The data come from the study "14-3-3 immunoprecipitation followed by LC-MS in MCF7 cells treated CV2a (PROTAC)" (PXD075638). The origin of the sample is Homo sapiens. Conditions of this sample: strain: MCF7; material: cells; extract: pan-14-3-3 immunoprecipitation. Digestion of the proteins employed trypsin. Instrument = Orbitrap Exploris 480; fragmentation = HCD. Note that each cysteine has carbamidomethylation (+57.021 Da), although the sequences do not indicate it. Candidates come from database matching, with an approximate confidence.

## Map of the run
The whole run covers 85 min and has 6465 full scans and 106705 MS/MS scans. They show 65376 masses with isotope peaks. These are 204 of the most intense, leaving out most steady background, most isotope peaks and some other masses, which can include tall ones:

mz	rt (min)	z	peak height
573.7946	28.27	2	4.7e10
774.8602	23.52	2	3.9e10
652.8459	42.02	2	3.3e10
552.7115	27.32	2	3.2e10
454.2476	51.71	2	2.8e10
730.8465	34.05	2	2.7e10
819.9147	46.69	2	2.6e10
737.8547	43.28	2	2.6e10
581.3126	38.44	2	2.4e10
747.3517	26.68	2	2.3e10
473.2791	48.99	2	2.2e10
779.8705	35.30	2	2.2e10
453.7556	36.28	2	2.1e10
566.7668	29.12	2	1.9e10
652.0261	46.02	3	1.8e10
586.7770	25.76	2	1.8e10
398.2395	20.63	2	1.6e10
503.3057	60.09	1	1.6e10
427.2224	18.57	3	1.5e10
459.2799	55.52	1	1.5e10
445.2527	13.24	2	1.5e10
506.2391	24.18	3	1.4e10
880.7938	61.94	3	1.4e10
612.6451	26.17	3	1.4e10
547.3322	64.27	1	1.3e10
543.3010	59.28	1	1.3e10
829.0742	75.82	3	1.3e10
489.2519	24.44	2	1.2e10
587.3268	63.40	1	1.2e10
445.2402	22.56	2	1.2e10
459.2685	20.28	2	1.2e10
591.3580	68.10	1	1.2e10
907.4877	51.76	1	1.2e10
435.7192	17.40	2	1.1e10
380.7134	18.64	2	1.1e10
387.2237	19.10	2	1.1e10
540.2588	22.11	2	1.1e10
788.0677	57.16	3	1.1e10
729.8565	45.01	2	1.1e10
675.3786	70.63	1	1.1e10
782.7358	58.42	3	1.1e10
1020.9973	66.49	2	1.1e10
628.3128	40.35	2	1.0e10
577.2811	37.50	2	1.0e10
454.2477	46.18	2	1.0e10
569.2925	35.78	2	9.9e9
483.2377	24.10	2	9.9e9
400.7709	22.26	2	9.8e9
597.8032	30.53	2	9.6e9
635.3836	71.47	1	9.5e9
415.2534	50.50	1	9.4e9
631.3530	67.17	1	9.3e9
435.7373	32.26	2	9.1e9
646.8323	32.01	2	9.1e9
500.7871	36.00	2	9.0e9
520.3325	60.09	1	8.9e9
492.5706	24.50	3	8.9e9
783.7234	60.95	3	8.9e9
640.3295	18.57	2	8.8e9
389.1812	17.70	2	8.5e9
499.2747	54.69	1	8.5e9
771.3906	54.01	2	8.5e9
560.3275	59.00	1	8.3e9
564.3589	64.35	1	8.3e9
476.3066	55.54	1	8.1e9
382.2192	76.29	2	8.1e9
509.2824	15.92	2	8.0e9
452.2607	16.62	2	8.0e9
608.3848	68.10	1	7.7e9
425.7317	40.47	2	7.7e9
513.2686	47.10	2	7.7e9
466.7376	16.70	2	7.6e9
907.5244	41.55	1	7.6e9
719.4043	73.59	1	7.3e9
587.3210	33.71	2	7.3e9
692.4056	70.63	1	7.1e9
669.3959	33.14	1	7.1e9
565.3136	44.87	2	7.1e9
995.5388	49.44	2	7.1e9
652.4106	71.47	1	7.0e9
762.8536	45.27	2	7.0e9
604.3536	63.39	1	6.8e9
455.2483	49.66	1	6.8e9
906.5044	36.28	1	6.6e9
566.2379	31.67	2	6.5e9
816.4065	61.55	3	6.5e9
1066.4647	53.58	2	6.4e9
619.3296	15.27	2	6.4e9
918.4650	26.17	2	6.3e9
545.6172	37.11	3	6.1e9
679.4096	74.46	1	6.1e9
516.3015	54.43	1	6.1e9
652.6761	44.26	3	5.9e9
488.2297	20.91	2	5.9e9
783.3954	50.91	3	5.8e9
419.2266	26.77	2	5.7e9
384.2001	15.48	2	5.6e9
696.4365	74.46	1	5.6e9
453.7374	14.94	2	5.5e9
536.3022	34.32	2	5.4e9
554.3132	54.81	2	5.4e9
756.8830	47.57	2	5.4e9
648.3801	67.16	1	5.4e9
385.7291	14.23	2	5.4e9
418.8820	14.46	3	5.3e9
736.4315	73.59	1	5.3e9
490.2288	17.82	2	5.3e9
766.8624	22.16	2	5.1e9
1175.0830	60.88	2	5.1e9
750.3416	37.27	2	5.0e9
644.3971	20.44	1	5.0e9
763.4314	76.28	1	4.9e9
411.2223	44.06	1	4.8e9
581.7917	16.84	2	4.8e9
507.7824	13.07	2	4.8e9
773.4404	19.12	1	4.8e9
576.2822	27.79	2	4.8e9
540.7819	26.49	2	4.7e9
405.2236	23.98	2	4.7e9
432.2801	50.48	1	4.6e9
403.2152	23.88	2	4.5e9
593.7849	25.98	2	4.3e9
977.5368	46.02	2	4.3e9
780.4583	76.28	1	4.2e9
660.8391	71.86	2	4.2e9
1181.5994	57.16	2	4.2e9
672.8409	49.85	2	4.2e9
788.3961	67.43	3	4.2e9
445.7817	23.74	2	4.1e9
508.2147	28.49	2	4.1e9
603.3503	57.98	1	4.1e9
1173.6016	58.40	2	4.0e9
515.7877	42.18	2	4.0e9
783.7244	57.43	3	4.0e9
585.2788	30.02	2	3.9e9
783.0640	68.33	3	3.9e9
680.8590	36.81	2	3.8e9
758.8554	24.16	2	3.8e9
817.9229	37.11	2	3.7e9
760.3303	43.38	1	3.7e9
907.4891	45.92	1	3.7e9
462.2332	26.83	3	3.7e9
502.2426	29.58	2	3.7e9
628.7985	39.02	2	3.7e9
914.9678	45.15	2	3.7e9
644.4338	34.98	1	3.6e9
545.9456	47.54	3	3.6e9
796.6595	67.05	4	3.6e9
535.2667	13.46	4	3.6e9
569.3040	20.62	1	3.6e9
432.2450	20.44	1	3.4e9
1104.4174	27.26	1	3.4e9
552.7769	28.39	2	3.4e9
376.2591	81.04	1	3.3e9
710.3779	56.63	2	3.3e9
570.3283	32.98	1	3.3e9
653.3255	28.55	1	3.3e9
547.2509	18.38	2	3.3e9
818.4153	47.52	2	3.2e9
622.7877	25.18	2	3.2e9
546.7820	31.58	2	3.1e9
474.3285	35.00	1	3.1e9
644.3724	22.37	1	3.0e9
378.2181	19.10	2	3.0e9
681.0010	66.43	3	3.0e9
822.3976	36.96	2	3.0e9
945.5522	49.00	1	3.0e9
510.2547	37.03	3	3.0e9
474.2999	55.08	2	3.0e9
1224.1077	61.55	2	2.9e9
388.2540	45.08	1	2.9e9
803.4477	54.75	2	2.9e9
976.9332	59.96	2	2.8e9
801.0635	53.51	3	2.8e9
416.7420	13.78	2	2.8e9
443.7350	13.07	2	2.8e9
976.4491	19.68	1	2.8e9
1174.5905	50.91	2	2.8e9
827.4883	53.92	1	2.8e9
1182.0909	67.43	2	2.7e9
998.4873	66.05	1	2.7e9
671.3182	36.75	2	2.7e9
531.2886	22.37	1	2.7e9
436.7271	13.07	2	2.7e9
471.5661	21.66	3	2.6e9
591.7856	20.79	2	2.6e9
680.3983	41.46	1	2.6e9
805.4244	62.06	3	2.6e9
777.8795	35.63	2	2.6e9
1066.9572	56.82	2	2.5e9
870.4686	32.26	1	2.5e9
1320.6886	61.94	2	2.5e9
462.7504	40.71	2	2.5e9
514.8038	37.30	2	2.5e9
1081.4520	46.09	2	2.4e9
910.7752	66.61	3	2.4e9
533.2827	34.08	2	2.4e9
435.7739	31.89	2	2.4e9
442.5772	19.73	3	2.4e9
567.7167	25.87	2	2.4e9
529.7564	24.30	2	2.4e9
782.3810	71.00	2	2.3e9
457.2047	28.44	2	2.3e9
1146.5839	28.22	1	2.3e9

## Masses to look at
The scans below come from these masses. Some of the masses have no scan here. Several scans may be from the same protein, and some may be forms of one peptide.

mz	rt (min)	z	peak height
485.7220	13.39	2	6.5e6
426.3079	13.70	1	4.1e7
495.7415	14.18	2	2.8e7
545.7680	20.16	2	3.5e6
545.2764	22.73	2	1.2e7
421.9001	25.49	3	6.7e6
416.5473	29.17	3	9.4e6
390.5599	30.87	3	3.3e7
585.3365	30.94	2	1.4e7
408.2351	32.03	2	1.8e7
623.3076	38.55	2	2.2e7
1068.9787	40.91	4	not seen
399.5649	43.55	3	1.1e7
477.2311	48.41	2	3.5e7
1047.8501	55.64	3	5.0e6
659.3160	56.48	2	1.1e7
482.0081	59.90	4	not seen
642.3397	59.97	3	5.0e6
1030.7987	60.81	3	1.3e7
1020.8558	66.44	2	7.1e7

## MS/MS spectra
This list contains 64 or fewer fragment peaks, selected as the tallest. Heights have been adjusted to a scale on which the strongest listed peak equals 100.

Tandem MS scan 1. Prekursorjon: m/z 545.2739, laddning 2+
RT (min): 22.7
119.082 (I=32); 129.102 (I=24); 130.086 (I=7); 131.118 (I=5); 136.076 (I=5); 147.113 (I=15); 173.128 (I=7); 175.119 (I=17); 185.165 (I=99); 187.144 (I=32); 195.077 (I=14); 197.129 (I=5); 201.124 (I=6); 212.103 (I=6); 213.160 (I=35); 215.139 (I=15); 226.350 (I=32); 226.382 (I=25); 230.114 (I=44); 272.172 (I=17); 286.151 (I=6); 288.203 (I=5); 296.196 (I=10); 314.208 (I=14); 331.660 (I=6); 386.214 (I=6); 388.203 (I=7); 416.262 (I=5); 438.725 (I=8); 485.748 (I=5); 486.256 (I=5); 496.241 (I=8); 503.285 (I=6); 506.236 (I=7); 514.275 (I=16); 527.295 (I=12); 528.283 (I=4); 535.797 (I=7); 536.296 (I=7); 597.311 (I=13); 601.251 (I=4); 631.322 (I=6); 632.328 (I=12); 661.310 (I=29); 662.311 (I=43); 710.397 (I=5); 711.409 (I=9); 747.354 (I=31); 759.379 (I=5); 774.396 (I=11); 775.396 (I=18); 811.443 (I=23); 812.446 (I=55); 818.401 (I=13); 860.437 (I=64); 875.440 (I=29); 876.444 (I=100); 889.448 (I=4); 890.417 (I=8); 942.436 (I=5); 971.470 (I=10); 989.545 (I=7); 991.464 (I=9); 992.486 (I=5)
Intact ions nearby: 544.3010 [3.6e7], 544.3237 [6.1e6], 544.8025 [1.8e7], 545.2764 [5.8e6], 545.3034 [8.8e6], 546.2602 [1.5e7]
Best candidate: TQLDEENLK
Chance of being right: 99%
From: Serine/threonine-protein kinase SIK3 (SIK3, Q9Y2K2)
Fragment matches:
* 129.102 = y1-H2O
* 130.086 = y1-NH3
* 147.113 = y1
* 212.103 = b2-H2O
* 230.114 = b2
* 485.748 = y8-H2O++
* 486.256 = y4-NH3
* 503.285 = y4
* 632.328 = y5
* 747.354 = y6
* 860.437 = y7
* 971.470 = y8-NH3
Looks chimeric with: VITIM(+15.99)QNPR/2 at m/z 544.30, with y1 175.119, b2 213.160, y2 272.172, b3 314.208, y3 386.214, y4 514.275, y5 661.310, y6 774.396, y7 875.440

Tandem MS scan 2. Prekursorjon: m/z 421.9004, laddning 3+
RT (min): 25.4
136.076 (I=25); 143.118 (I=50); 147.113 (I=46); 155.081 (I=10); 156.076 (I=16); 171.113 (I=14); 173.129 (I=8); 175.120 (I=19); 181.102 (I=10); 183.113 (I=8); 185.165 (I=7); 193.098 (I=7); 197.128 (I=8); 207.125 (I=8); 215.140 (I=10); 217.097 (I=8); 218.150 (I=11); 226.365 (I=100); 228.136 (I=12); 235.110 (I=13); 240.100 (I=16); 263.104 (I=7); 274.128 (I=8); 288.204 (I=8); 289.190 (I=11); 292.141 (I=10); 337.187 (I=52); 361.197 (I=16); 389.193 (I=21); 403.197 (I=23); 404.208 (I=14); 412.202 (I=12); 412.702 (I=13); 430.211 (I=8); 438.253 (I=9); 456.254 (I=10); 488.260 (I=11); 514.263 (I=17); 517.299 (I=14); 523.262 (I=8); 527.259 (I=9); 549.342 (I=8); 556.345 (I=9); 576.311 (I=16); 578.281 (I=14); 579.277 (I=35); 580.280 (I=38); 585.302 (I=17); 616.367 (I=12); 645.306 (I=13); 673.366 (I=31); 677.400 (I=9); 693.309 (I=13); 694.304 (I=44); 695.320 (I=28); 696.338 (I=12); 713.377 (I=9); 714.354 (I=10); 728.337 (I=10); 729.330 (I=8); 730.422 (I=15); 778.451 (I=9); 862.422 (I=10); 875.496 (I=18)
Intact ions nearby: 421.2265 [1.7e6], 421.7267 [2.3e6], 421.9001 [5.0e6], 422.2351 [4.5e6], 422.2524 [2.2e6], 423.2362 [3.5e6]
Best candidate: PGPHPTQFLAAK
Chance of being right: 99%
From: Mitogen-activated protein kinase kinase kinase 21 (MAP3K21, Q5TCX8)
Fragment matches:
* 147.113 = y1
* 155.081 = b2
* 218.150 = y2
* 289.190 = y3
* 361.197 = a4
* 389.193 = b4
* 438.253 = y8++
* 488.260 = b9++
* 549.342 = y5
* 677.400 = y6
* 778.451 = y7
* 862.422 = b8
* 875.496 = y8

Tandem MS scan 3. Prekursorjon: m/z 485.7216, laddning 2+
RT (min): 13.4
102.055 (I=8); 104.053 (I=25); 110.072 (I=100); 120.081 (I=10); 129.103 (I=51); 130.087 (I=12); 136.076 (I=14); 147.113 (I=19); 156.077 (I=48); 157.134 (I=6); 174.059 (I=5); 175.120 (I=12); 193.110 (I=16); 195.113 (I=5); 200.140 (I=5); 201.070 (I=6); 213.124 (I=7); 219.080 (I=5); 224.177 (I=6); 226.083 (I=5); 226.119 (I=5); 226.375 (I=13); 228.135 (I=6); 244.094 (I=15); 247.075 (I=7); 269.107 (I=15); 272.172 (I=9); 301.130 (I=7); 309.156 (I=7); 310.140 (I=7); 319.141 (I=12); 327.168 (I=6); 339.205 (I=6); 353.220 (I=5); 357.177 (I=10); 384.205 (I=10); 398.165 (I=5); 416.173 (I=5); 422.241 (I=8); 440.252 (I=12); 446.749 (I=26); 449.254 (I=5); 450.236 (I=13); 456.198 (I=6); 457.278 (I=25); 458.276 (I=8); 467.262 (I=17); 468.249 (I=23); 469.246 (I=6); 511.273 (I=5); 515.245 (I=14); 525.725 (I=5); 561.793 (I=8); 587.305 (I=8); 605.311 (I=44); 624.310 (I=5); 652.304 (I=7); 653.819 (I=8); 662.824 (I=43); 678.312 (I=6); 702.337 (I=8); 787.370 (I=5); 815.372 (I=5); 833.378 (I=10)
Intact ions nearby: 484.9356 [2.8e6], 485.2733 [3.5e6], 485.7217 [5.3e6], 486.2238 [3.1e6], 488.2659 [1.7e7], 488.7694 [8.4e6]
Best candidate: HMFVHYH
Chance of being right: 99%
From: Mitogen-activated protein kinase kinase kinase 2 (MAP3K2, Q9Y2U5)
Fragment matches:
* 104.053 = imm(M)
* 110.072 = imm(H)
* 120.081 = imm(F)
* 136.076 = imm(Y)
* 156.077 = y1
* 269.107 = b2
* 301.130 = y2-H2O
* 319.141 = y2
* 384.205 = FVH internal
* 398.165 = b3-H2O
* 416.173 = b3
* 456.198 = y3
* 515.245 = b4
* 624.310 = a5
* 652.304 = b5
* 702.337 = y5
* 787.370 = a6
* 815.372 = b6
* 833.378 = y6

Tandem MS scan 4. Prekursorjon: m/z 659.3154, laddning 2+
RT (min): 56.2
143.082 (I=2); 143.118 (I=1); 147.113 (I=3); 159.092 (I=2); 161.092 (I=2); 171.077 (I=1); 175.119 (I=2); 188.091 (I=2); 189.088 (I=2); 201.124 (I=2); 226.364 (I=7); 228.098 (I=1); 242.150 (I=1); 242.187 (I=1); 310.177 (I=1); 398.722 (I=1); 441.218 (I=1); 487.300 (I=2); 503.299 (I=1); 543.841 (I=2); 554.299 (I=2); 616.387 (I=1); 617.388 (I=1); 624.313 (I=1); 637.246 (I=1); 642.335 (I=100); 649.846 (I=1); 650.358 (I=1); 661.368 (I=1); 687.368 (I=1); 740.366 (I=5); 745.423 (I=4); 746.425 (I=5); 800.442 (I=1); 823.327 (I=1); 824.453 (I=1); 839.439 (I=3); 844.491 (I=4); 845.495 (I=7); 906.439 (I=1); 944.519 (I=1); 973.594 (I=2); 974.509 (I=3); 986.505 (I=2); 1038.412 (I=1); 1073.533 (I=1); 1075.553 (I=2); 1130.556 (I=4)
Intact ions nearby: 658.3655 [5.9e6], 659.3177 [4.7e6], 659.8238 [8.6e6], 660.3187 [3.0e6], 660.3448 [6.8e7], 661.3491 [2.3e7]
Best candidate: no reliable match
A peptide near this m/z would explain some peaks: STGSFVGELMYK/2 at m/z 659.82, with y1 147.113, b2 189.088, y2 310.177, y3 441.218, y4 554.299, y6 740.366, y7 839.439, y8 986.505, y9 1073.533, y10 1130.556

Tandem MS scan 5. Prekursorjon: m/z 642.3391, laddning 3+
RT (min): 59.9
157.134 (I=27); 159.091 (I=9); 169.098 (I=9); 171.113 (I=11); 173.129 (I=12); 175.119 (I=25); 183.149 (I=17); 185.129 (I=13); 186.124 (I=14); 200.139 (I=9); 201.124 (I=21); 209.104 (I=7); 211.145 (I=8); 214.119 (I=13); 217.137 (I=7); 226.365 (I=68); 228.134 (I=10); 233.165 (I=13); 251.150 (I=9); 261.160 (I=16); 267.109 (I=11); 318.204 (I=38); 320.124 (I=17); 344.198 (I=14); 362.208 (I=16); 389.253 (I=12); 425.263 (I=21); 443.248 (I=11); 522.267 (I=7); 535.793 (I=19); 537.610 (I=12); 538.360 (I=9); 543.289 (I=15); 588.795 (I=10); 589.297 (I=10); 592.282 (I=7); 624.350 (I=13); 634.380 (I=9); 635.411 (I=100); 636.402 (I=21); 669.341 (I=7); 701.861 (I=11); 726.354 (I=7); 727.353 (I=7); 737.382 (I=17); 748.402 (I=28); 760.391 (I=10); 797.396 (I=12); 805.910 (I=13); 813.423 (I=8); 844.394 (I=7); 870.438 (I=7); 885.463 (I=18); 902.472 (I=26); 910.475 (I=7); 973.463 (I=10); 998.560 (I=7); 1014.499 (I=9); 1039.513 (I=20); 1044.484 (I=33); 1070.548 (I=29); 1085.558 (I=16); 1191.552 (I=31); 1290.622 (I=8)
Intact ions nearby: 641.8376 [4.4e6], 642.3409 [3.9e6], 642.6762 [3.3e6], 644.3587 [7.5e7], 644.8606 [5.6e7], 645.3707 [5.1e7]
Best candidate: GMLYLHEEAFVPILHR
Chance of being right: 90%
From: Mitogen-activated protein kinase kinase kinase 21 (MAP3K21, Q5TCX8)
Fragment matches:
* 175.119 = y1
* 318.204 = y5++
* 425.263 = y3
* 1044.484 = b9
* 1191.552 = b10
* 1290.622 = b11

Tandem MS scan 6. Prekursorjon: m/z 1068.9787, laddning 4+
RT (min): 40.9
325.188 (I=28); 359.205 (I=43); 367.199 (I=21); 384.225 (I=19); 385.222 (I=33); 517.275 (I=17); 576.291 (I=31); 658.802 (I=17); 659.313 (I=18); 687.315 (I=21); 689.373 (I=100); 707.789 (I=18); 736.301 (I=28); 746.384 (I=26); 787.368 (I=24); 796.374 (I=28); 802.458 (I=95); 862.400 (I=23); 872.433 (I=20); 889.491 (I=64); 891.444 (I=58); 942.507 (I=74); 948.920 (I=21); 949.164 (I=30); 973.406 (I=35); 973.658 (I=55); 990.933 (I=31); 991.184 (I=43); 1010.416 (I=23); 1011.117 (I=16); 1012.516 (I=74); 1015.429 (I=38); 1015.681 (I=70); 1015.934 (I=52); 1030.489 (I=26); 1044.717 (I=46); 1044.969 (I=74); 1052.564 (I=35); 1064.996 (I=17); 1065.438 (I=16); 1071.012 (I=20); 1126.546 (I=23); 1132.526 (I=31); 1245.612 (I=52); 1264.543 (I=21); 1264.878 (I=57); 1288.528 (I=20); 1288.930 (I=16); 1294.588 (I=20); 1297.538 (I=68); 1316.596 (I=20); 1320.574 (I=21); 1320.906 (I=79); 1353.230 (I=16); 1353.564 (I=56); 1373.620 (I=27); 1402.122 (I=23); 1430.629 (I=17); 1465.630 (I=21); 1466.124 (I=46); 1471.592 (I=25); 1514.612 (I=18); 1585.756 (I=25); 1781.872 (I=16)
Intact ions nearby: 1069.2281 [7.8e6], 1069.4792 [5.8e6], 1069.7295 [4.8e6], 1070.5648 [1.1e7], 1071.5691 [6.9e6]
Best candidate: SKPAPSESAGYGIPLKDGDEKTDEEAEGPYS(+79.97)DNEMLTHK
Chance of being right: 85%
From: Receptor expression-enhancing protein 3 (REEP3, Q6NUK4)
Fragment matches:
* 367.199 = b4-NH3
* 384.225 = b4
* 385.222 = y3
* 658.802 = y11-H3PO4++
* 687.315 = y12-H3PO4++
* 707.789 = y11++
* 736.301 = y12++
* 872.433 = y7
* 990.933 = y36++++
* 991.184 = y36++++ 13C
* 1132.526 = b12
* 1245.612 = b13
* 1264.878 = y34+++
* 1316.596 = y11-H3PO4
* 1320.906 = y36+++
* 1373.620 = y12-H3PO4
* 1466.124 = y25++
* 1471.592 = y12

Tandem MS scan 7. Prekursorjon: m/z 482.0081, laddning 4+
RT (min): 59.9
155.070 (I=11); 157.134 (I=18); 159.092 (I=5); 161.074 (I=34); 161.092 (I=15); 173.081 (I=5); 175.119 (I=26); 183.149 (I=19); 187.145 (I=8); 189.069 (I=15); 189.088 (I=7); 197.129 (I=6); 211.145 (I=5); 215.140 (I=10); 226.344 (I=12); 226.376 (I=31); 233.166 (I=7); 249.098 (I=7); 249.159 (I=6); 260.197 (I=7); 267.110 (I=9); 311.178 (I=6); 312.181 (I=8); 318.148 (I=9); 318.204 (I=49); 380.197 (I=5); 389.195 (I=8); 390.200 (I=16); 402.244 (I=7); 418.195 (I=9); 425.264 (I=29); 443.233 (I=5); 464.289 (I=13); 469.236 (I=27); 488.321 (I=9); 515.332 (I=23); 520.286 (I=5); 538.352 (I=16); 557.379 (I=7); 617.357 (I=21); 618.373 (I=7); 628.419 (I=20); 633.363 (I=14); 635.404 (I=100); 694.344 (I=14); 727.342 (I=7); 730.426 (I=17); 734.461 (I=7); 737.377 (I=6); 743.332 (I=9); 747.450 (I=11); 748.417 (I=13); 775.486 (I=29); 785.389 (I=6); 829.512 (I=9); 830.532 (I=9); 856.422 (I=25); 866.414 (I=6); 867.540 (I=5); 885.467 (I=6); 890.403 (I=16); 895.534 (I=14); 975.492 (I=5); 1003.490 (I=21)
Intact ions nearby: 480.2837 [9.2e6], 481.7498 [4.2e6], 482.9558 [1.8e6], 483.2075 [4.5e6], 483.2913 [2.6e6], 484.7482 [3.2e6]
The same neutral mass as scan 5, in a different charge state and at about the same time. The peaks in common include that scan's y1, y3 and y5++.
Best candidate: GMLYLHEEAFVPILHR
Chance of being right: 90%
From: Mitogen-activated protein kinase kinase kinase 21 (MAP3K21, Q5TCX8)
Fragment matches:
* 161.074 = a2
* 175.119 = y1
* 189.069 = b2
* 312.181 = y2
* 318.204 = y5++
* 380.197 = LHE internal
* 425.264 = y3
* 538.352 = y4
* 618.373 = y5-NH3
* 635.404 = y5
* 694.344 = b12++
* 734.461 = y6

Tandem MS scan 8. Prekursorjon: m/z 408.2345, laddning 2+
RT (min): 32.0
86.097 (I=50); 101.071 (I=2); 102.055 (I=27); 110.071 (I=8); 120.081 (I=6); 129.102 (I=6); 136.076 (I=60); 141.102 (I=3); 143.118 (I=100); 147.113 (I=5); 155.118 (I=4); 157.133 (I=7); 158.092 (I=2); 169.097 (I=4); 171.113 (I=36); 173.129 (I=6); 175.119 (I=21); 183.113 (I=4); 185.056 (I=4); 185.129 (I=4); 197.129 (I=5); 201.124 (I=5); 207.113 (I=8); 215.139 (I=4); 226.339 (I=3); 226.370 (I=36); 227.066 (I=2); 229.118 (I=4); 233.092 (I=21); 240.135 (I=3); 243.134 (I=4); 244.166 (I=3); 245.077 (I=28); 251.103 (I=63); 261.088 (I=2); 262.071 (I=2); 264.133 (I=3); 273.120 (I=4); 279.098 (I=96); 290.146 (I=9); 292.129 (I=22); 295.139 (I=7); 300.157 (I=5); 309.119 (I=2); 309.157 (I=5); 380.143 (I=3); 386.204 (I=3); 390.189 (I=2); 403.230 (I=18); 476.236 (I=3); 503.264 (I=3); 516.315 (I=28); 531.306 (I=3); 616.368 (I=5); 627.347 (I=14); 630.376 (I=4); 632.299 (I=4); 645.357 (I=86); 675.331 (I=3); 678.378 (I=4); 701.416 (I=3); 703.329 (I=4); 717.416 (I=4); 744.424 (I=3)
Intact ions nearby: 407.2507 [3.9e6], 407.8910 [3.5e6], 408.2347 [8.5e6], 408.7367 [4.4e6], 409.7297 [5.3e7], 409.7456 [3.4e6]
Best candidate: AVELLDR
Chance of being right: 99%
From: Mitogen-activated protein kinase kinase kinase 2 (MAP3K2, Q9Y2U5)
Fragment matches:
* 86.097 = imm(L/I)
* 102.055 = imm(E)
* 143.118 = a2
* 158.092 = y1-NH3
* 171.113 = b2
* 175.119 = y1
* 201.124 = VE-CO internal
* 215.139 = EL-CO internal
* 229.118 = VE internal
* 243.134 = EL internal
* 273.120 = y2-NH3
* 290.146 = y2
* 300.157 = b3
* 386.204 = y3-NH3
* 403.230 = y3
* 516.315 = y4
* 627.347 = y5-H2O
* 645.357 = y5
* 744.424 = y6

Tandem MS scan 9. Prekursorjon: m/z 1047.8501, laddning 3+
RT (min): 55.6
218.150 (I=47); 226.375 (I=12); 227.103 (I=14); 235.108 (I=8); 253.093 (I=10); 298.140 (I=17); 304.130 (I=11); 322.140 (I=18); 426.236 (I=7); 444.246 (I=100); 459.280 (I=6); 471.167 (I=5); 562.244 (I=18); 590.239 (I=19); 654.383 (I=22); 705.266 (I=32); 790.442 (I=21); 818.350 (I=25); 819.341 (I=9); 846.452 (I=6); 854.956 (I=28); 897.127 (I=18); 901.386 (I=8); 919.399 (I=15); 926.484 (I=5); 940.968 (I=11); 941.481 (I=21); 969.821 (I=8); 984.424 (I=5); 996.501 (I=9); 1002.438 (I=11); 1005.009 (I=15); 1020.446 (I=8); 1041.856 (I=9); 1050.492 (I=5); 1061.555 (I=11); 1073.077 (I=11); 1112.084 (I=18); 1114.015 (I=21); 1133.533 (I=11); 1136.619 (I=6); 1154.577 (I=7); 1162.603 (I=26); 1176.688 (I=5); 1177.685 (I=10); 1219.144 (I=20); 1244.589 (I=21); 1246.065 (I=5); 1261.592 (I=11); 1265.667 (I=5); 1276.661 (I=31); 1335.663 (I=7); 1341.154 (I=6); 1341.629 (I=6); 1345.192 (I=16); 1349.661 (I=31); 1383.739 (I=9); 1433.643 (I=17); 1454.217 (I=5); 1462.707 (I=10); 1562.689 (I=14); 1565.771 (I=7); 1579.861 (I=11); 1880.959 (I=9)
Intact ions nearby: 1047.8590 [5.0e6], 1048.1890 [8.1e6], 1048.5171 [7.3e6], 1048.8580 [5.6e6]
Best candidate: SFSMHDLTTIQGDEPVGQRPYQPLPEAK
Chance of being right: 99%
From: Receptor expression-enhancing protein 3 (REEP3, Q6NUK4)
Fragment matches:
* 218.150 = y2
* 227.103 = EP internal
* 235.108 = b2
* 253.093 = HD internal
* 298.140 = PEA internal
* 304.130 = b3-H2O
* 322.140 = b3
* 426.236 = y4-H2O
* 444.246 = y4
* 471.167 = SMHD internal
* 562.244 = a5
* 590.239 = b5
* 654.383 = y6
* 705.266 = b6
* 790.442 = y14++
* 818.350 = b7
* 846.452 = y15-NH3++
* 854.956 = y15++
* 901.386 = b8-H2O
* 919.399 = b8
* 940.968 = y17++
* 969.821 = y26+++
* 996.501 = y18-NH3++
* 1002.438 = b9-H2O
* 1005.009 = y18++
* 1020.446 = b9
* 1041.856 = parent-H2O+++
* 1050.492 = b19++
* 1061.555 = y19++
* 1112.084 = y20++
* 1133.533 = b10
* 1162.603 = y21++
* 1219.144 = y22++
* 1244.589 = b22++
* 1261.592 = b11
* 1276.661 = y23++
* 1341.154 = b24-NH3++
* 1345.192 = y24++
* 1349.661 = b24++
* 1383.739 = y12
* 1433.643 = b13
* 1454.217 = y26++
* 1462.707 = b26++
* 1562.689 = b14
* 1579.861 = y14
* 1880.959 = y17

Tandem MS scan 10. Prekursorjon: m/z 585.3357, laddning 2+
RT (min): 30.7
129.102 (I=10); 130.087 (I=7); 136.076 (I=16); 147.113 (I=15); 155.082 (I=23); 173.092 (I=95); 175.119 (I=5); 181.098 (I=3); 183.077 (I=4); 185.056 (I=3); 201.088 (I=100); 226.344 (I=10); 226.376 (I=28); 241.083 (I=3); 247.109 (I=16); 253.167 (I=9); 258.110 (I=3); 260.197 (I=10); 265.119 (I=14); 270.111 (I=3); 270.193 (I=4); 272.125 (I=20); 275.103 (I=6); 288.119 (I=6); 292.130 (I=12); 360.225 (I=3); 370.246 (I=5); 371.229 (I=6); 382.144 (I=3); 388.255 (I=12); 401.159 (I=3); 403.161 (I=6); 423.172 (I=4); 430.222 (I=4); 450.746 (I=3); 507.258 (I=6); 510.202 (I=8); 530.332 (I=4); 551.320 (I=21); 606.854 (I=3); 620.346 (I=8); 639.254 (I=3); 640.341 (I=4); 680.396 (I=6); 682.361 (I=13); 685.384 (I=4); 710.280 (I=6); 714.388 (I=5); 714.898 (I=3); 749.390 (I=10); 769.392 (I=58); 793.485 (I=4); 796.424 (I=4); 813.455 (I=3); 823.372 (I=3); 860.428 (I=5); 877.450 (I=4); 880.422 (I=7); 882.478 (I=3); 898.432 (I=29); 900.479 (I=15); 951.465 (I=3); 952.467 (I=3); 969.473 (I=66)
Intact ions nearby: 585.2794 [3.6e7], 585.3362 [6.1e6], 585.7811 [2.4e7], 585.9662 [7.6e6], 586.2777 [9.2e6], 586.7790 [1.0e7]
Best candidate: LRPSADELLR
Chance of being right: 90%
From: Mitogen-activated protein kinase kinase kinase 2 (MAP3K2, Q9Y2U5)
Fragment matches:
* 175.119 = y1
* 253.167 = b2-NH3
* 270.193 = b2
* 450.746 = y8++
* 530.332 = y4
* 640.341 = b6
* 769.392 = b7
* 882.478 = b8
* 900.479 = y8
Looks chimeric with: AEAESMYQIK/2 at m/z 585.28, with y1 147.113, b2 201.088, y2 260.197, b3 272.125, y3 388.255, y4 551.320, y5 682.361, y7 898.432, y8 969.473

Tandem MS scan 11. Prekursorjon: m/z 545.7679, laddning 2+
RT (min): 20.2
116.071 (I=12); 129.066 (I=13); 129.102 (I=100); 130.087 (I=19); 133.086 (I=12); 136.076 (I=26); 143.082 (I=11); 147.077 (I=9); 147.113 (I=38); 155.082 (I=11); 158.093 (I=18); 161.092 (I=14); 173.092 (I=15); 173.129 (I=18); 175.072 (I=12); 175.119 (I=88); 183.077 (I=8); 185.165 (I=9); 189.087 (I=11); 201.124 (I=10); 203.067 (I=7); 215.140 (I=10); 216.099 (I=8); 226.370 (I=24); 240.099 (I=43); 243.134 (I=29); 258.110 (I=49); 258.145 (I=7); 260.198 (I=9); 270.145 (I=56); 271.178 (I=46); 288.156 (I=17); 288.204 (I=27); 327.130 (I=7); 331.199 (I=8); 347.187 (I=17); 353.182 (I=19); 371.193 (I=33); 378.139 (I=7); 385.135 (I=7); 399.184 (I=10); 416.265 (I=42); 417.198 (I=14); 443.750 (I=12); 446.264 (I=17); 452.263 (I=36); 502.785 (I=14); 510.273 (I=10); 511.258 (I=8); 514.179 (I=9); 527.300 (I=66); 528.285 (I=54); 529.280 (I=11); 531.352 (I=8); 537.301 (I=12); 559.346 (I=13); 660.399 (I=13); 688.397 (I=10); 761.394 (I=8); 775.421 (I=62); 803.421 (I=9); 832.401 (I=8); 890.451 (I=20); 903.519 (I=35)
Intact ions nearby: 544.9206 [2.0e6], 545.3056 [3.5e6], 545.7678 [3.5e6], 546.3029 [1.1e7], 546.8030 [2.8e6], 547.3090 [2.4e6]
Best candidate: EASDEIVAEK
Chance of being right: 90%
From: Protein WWC2 (WWC2, Q6AWC2)
Fragment matches:
* 129.102 = y1-H2O
* 130.087 = y1-NH3
* 147.113 = y1
* 173.092 = a2
* 183.077 = b2-H2O
* 258.145 = y2-H2O
* 347.187 = y3
* 385.135 = b4-H2O
* 446.264 = y4
* 514.179 = b5-H2O
* 559.346 = y5
* 688.397 = y6
* 803.421 = y7
* 890.451 = y8
Looks chimeric with: STKDELASLK/2 at m/z 546.30, with b2 189.087, y2 260.198, y5 531.352, y6 660.399, y7 775.421, y8 903.519

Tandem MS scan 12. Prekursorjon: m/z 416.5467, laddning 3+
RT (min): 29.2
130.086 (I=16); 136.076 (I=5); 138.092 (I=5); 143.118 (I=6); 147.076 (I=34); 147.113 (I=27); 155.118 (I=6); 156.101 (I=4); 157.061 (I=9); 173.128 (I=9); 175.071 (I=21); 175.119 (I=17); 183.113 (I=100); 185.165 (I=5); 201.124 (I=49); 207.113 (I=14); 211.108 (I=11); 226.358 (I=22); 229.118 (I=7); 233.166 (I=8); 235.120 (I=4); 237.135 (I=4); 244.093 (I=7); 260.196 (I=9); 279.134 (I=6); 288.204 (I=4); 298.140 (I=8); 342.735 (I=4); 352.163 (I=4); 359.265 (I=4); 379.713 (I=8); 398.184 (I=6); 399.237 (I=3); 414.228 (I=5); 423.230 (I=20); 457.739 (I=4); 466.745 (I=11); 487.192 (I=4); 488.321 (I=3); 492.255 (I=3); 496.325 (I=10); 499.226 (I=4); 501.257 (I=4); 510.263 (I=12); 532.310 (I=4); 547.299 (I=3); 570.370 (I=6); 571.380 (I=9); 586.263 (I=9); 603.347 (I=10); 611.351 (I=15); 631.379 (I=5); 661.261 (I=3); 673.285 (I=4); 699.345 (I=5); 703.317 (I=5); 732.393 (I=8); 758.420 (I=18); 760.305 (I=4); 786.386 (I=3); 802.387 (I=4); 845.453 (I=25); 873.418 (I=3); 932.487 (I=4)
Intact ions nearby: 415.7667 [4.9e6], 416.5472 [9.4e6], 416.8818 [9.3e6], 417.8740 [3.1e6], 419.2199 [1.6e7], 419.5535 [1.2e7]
Best candidate: EVSSSFDHVIK
Chance of being right: 99%
From: Mitochondrial carrier homolog 2 (MTCH2, Q9Y6C9)
Fragment matches:
* 130.086 = y1-NH3
* 147.113 = y1
* 201.124 = a2
* 211.108 = b2-H2O
* 229.118 = b2
* 260.196 = y2
* 298.140 = b3-H2O
* 352.163 = DHV internal
* 359.265 = y3
* 379.713 = y6++
* 414.228 = y7-H2O++
* 423.230 = y7++
* 457.739 = y8-H2O++
* 466.745 = y8++
* 487.192 = SFDH internal
* 496.325 = y4
* 501.257 = y9-H2O++
* 510.263 = y9++
* 611.351 = y5
* 758.420 = y6
* 845.453 = y7
* 932.487 = y8

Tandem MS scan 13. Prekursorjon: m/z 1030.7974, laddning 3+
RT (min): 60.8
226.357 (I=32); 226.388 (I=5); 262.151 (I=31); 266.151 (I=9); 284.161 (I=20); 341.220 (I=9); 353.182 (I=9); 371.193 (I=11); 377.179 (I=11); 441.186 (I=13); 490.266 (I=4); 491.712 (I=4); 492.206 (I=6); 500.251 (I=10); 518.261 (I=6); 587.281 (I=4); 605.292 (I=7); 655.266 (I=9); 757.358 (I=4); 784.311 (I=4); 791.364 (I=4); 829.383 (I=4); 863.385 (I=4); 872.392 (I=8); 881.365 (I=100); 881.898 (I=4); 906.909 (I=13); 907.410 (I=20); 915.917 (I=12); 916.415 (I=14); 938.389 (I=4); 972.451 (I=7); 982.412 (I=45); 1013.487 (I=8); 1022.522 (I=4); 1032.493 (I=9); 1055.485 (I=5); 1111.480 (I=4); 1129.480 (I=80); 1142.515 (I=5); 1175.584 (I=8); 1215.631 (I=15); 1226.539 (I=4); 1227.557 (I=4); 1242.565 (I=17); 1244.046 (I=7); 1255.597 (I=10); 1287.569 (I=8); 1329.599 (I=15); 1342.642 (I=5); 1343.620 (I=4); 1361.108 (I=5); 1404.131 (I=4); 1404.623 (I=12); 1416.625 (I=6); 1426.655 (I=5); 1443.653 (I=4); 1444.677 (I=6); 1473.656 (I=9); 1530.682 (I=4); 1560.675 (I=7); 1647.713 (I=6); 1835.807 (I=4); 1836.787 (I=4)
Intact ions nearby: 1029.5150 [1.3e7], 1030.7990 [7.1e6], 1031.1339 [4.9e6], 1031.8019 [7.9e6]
Best candidate: SPVSFSPTDHSLSTSSGSSIFTPEYDDSR
Chance of being right: 99%
From: Mitogen-activated protein kinase kinase kinase 2 (MAP3K2, Q9Y2U5)
Fragment matches:
* 262.151 = y2
* 266.151 = b3-H2O
* 284.161 = b3
* 353.182 = b4-H2O
* 371.193 = b4
* 377.179 = y3
* 441.186 = y7++
* 490.266 = a5
* 491.712 = y8++
* 492.206 = y4
* 500.251 = b5-H2O
* 518.261 = b5
* 587.281 = b6-H2O
* 605.292 = b6
* 655.266 = y5
* 784.311 = y6
* 872.392 = b18-H2O++
* 881.365 = y7
* 915.917 = b19-H2O++
* 916.415 = b19-H2O++ 13C
* 972.451 = b20-H2O++
* 982.412 = y8
* 1055.485 = b10
* 1111.480 = y9-H2O
* 1129.480 = y9
* 1142.515 = b11
* 1242.565 = y10
* 1255.597 = b12
* 1329.599 = y11
* 1342.642 = b13
* 1404.131 = y26++
* 1404.623 = y26++ 13C
* 1416.625 = y12
* 1473.656 = y13
* 1560.675 = y14
* 1647.713 = y15
* 1835.807 = y17

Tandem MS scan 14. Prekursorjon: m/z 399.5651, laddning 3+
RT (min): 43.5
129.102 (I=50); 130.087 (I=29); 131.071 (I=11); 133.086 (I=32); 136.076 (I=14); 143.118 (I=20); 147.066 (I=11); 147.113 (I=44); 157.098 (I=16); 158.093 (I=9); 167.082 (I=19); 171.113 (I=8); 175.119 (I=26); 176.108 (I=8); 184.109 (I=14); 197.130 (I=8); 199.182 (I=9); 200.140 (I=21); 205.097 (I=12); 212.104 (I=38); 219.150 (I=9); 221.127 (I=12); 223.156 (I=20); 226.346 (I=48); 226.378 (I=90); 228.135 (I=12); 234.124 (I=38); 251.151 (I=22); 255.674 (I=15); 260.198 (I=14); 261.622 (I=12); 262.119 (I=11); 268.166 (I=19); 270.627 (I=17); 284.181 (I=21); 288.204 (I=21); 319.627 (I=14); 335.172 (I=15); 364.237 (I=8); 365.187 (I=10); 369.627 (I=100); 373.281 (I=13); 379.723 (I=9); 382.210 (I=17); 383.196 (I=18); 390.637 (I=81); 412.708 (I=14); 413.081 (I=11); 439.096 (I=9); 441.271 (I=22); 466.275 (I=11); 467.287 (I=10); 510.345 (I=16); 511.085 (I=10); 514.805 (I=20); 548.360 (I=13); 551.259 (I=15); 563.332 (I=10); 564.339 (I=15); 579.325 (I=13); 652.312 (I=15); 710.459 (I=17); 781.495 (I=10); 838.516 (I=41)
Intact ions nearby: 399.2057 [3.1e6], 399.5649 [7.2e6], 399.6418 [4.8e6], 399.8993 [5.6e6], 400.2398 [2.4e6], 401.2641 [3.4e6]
Best candidate: PNFGASLHILK
Chance of being right: 99%
From: Galactocerebrosidase (GALC, P54803)
Fragment matches:
* 129.102 = y1-H2O
* 130.087 = y1-NH3
* 147.113 = y1
* 184.109 = a2
* 212.104 = b2
* 255.674 = y4++
* 260.198 = y2
* 373.281 = y3
* 412.708 = b8++
* 510.345 = y4
* 710.459 = y6
* 781.495 = y7
* 838.516 = y8

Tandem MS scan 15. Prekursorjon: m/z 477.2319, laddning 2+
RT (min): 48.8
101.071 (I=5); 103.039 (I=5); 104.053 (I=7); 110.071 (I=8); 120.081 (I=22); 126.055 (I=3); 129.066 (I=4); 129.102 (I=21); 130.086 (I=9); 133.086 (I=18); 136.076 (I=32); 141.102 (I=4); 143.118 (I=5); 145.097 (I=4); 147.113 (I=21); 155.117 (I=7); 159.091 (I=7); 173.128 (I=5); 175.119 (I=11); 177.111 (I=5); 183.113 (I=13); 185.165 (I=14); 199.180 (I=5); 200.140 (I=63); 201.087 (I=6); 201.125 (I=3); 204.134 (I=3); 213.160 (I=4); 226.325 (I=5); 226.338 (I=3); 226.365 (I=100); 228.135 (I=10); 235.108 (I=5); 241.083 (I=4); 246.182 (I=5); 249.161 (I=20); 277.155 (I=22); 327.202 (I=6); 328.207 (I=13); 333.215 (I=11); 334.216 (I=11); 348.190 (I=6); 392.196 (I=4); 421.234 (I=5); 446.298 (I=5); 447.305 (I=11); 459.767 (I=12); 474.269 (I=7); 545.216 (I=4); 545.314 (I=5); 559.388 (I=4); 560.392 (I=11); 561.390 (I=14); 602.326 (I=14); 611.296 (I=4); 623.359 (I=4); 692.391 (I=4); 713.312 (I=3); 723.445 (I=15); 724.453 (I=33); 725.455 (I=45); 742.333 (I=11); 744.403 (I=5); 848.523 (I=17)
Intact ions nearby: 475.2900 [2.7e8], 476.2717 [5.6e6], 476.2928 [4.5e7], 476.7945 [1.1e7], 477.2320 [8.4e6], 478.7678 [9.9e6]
Best candidate: unknown

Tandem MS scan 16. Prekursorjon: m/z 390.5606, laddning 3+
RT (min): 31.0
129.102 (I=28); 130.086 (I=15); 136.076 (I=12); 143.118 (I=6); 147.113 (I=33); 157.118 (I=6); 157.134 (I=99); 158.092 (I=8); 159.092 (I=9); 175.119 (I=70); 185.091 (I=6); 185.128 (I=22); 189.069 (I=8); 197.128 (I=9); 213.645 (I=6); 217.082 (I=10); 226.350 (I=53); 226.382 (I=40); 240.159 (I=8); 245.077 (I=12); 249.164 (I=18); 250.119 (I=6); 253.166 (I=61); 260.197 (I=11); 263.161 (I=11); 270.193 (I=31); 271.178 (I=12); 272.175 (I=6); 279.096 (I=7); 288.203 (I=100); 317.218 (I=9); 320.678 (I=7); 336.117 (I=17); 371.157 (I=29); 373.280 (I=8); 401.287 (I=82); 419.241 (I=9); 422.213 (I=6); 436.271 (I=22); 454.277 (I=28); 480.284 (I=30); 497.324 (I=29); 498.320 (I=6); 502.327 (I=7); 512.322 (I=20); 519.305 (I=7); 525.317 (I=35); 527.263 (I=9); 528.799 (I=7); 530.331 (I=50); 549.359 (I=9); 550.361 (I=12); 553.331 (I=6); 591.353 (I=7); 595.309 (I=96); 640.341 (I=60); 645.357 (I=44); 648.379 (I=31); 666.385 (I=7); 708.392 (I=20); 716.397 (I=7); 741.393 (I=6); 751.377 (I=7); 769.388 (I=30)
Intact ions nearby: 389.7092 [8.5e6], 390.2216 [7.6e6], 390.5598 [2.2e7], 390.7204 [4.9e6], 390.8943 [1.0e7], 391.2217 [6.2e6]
The same neutral mass as scan 10, in a different charge state and at about the same time. The peaks in common include that scan's b2, b6, b7, y1 and y4.
Best candidate: LRPSADELLR
Chance of being right: 99%
From: Mitogen-activated protein kinase kinase kinase 2 (MAP3K2, Q9Y2U5)
Fragment matches:
* 158.092 = y1-NH3
* 175.119 = y1
* 185.091 = PS internal
* 217.082 = DE-CO internal
* 245.077 = DE internal
* 253.166 = b2-NH3
* 263.161 = b5++
* 270.193 = b2
* 271.178 = y2-NH3
* 288.203 = y2
* 320.678 = b6++
* 371.157 = PSAD internal
* 401.287 = y3
* 436.271 = b4-H2O
* 454.277 = b4
* 497.324 = a5
* 512.322 = y4-H2O
* 525.317 = b5
* 528.799 = y9++
* 530.331 = y4
* 640.341 = b6
* 645.357 = y5
* 716.397 = y6
* 741.393 = a7
* 751.377 = b7-H2O
* 769.388 = b7
Looks chimeric with: ALDYGLK/2 at m/z 390.22, with y1 147.113, b2 185.128, y2 260.197, y3 317.218, y4 480.284, y5 595.309, y6 708.392

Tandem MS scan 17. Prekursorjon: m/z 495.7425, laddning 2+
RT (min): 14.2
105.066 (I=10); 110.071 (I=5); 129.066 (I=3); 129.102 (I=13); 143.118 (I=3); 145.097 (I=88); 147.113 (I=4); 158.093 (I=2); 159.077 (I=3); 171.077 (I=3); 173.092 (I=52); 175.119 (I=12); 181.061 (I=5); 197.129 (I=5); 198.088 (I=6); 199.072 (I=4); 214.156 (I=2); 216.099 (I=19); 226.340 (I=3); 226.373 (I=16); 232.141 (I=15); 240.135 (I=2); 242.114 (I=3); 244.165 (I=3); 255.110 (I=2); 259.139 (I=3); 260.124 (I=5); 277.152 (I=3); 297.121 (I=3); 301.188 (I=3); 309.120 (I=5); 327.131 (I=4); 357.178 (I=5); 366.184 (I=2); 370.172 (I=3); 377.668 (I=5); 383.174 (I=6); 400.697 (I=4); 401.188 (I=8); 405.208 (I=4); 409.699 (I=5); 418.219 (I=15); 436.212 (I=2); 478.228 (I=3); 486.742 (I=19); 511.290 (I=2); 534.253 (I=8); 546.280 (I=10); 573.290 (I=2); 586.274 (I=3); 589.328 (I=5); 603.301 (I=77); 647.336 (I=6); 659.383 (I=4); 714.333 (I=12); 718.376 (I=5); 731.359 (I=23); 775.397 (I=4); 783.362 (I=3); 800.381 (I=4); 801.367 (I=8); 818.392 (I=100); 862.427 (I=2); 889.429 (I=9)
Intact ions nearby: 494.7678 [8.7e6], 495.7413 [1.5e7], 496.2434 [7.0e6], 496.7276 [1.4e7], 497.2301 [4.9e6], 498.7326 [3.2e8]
Best candidate: TASQGQWGR
Chance of being right: 99%
From: 7-dehydrocholesterol reductase (DHCR7, Q9UBM7)
Fragment matches:
* 145.097 = a2
* 158.093 = y1-NH3
* 159.077 = AS internal
* 173.092 = b2
* 175.119 = y1
* 198.088 = SQ-H2O internal
* 216.099 = SQ internal
* 232.141 = y2
* 242.114 = b3-H2O
* 260.124 = b3
* 366.184 = y6++
* 370.172 = b4-H2O
* 400.697 = y7-H2O++
* 409.699 = y7++
* 418.219 = y3
* 436.212 = y8-H2O++
* 546.280 = y4
* 586.274 = y5-NH3
* 603.301 = y5
* 714.333 = y6-NH3
* 731.359 = y6
* 800.381 = y7-H2O
* 801.367 = y7-NH3
* 818.392 = y7
* 889.429 = y8

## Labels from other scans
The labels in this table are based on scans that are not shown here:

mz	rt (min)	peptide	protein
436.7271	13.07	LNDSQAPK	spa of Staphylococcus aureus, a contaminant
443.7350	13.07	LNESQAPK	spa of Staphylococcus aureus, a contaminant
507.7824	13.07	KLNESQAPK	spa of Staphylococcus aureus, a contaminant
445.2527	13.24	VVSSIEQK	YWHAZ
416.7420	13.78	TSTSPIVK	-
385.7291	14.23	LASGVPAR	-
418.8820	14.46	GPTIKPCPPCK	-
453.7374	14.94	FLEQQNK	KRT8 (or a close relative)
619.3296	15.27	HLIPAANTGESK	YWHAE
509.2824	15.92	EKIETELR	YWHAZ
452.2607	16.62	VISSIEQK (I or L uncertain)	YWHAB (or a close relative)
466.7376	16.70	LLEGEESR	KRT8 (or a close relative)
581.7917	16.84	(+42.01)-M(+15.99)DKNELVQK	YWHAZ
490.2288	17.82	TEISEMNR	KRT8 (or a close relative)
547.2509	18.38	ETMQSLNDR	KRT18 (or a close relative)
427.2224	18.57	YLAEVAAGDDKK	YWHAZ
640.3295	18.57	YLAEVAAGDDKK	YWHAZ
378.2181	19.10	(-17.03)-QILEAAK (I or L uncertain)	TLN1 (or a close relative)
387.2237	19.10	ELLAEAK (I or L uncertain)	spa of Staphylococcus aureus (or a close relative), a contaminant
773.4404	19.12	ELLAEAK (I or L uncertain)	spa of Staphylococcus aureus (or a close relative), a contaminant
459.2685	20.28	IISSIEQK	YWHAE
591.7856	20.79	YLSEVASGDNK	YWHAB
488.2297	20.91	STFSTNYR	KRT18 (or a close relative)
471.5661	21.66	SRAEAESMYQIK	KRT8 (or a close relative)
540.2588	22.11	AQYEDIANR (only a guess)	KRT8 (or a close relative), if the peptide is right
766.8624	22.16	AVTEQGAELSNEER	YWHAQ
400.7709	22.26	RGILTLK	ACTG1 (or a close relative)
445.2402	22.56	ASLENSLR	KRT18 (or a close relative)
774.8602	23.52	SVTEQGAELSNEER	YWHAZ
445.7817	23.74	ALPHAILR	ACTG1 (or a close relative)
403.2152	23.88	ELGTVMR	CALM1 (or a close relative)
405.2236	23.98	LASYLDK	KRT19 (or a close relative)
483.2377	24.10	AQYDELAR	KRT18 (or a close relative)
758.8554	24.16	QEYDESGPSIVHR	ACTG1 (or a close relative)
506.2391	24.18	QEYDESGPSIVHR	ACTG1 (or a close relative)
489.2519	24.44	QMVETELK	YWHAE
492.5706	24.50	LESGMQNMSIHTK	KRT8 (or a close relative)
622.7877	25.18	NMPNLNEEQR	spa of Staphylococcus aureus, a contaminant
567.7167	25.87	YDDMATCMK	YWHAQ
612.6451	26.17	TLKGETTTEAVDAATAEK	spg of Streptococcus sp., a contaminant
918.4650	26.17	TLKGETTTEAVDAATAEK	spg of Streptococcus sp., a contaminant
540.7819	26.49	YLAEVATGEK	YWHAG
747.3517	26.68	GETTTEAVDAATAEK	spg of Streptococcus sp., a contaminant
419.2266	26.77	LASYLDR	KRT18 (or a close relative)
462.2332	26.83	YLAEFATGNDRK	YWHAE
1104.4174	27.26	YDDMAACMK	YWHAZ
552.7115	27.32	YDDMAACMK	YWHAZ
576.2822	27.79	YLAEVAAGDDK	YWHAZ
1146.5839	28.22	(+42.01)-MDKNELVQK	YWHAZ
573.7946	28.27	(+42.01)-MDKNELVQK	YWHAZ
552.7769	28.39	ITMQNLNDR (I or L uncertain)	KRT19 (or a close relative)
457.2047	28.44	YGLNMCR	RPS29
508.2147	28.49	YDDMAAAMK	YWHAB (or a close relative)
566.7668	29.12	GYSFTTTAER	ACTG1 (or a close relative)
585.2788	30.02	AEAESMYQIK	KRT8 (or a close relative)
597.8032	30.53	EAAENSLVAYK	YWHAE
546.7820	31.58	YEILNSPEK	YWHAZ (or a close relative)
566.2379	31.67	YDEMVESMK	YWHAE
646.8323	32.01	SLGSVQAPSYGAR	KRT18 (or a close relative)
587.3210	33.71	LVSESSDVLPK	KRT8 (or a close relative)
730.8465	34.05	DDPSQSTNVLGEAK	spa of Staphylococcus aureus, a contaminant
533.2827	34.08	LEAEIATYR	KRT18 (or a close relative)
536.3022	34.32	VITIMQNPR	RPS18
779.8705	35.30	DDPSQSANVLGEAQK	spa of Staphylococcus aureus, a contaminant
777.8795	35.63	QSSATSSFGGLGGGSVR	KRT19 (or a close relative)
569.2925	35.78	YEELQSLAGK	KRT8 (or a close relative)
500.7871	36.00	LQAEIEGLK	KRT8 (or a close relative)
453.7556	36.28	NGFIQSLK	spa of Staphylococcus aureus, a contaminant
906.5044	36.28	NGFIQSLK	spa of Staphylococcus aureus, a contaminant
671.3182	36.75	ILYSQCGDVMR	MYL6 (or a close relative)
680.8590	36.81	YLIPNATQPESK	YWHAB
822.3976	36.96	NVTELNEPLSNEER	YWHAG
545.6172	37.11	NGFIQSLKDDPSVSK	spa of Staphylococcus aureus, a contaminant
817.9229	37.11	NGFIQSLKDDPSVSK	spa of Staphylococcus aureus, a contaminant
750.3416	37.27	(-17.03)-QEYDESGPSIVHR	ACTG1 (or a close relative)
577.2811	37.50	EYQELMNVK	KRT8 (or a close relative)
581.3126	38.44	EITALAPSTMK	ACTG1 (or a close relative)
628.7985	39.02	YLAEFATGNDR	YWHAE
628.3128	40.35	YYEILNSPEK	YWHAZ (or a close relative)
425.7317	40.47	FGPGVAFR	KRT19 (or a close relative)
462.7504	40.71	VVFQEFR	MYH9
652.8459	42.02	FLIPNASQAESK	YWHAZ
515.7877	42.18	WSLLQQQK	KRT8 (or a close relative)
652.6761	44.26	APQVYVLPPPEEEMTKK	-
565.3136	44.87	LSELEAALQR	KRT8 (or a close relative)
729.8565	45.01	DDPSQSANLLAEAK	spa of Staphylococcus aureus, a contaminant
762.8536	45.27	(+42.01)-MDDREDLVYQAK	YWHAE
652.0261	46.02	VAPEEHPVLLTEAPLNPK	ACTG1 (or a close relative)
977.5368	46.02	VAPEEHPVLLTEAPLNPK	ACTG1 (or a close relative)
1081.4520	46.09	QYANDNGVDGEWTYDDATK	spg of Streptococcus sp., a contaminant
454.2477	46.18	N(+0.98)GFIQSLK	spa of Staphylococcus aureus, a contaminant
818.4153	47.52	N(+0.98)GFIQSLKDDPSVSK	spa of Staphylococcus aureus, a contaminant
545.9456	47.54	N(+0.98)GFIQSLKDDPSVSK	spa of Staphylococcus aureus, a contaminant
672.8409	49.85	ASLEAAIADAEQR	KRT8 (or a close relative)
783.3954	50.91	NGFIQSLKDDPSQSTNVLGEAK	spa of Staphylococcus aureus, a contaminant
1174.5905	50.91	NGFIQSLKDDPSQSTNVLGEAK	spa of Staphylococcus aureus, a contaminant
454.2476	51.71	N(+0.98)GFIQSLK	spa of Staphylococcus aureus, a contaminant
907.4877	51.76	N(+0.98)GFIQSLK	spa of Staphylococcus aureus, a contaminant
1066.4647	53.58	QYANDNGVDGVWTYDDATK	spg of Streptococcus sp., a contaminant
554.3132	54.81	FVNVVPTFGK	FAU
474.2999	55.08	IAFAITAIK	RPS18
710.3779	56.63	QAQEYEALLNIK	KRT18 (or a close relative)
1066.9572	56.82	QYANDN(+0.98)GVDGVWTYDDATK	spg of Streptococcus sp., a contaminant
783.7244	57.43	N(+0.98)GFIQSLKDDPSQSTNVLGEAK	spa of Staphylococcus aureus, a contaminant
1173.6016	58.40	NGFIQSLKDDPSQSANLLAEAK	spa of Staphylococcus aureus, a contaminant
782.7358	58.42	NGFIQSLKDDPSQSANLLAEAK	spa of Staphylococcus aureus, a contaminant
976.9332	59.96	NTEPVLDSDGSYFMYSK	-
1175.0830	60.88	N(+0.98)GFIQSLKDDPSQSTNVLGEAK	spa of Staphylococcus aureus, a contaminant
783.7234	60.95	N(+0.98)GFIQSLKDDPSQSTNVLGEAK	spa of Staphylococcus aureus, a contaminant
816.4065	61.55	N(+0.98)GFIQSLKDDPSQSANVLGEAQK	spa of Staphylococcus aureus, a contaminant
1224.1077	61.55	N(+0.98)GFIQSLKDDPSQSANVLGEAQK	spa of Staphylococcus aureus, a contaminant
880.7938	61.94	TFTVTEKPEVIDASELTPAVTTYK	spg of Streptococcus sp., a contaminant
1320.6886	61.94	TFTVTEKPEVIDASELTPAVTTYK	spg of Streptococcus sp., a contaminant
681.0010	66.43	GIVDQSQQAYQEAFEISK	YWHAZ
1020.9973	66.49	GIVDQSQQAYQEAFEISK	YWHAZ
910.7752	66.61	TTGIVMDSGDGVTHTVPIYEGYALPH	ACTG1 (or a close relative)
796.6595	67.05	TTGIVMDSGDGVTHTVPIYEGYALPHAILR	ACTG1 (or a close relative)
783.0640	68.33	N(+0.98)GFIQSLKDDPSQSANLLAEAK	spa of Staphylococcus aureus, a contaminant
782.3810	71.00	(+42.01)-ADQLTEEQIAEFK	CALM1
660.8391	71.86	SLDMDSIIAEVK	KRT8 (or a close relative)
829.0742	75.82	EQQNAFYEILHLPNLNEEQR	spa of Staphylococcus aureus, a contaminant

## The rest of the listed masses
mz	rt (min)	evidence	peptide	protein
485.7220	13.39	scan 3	HMFVHYH	MAP3K2
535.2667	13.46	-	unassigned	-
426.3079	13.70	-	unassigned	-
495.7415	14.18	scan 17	TASQGQWGR	DHCR7
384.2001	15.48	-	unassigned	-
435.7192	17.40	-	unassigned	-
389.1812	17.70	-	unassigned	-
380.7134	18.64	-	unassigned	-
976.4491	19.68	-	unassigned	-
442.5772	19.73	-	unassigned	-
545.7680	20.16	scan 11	EASDEIVAEK	WWC2
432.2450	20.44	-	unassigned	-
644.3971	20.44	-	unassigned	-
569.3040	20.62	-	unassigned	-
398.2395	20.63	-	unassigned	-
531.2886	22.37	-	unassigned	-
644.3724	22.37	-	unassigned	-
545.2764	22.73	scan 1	TQLDEENLK	SIK3
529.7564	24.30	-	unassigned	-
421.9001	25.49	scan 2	PGPHPTQFLAAK	MAP3K21
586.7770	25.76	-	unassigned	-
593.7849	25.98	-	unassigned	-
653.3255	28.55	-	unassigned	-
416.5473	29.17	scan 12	EVSSSFDHVIK	MTCH2
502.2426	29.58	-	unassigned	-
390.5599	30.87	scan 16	LRPSADELLR	MAP3K2
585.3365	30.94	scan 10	LRPSADELLR	MAP3K2
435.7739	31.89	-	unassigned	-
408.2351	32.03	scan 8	AVELLDR	MAP3K2
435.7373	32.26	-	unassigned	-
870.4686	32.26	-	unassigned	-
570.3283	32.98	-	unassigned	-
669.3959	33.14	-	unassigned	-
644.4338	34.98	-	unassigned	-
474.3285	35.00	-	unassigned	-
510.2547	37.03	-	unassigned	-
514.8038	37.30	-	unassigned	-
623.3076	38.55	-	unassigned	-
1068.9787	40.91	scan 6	SKPAPSESAGYGIPLKDGDEKTDEEAEGPYS(+79.97)DNEMLTHK	REEP3
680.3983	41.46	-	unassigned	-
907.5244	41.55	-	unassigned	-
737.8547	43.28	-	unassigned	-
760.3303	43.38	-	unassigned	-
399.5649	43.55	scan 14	PNFGASLHILK	GALC
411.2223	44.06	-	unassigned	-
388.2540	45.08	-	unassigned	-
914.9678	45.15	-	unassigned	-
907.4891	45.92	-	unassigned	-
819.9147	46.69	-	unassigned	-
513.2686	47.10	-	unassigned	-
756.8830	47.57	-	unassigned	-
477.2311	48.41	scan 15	unassigned	-
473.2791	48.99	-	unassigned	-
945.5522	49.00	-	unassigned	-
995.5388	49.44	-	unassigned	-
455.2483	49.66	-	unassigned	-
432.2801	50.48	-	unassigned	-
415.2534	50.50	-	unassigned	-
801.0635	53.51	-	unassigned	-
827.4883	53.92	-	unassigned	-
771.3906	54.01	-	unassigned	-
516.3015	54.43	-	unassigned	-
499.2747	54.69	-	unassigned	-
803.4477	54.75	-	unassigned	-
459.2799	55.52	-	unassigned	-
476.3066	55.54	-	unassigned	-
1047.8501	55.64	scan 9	SFSMHDLTTIQGDEPVGQRPYQPLPEAK	REEP3
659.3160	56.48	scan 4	unassigned	-
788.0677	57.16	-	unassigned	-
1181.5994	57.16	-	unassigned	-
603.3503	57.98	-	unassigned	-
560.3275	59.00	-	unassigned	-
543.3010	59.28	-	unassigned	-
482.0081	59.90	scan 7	GMLYLHEEAFVPILHR	MAP3K21
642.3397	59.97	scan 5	GMLYLHEEAFVPILHR	MAP3K21
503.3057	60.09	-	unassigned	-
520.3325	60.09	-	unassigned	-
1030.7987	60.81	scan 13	SPVSFSPTDHSLSTSSGSSIFTPEYDDSR	MAP3K2
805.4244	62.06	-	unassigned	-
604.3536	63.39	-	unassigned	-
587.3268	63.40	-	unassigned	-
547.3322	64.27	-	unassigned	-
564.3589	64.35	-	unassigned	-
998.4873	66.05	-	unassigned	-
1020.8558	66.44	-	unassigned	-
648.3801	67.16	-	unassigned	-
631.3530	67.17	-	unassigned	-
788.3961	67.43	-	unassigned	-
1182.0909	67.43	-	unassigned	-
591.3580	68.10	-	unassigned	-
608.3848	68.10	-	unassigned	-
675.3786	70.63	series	likely a PEG-type polymer or detergent, one of a series with steps of C2H4O	-
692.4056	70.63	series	likely a PEG-type polymer or detergent, one of a series with steps of C2H4O	-
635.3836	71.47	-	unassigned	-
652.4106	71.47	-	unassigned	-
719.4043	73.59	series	likely a PEG-type polymer or detergent, one of a series with steps of C2H4O	-
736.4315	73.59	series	likely a PEG-type polymer or detergent, one of a series with steps of C2H4O	-
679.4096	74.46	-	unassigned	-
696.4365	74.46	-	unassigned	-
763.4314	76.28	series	likely a PEG-type polymer or detergent, one of a series with steps of C2H4O	-
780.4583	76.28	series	likely a PEG-type polymer or detergent, one of a series with steps of C2H4O	-
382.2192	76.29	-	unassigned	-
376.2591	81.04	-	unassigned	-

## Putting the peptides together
- Scans 2, 5 and 7: 2 peptides of Mitogen-activated protein kinase kinase kinase 21 (MAP3K21, Q5TCX8). These scans cover residues 247-262 and 978-989 of its 1036 residues.
- Scans 3, 8, 10, 13 and 16: 4 peptides of Mitogen-activated protein kinase kinase kinase 2 (MAP3K2, Q9Y2U5). These scans cover residues 102-108, 297-325 and 603-619 of its 619 residues.
- Scans 6 and 9: 2 peptides of Receptor expression-enhancing protein 3 (REEP3, Q6NUK4). These scans cover residues 150-177 and 180-218 of its 255 residues.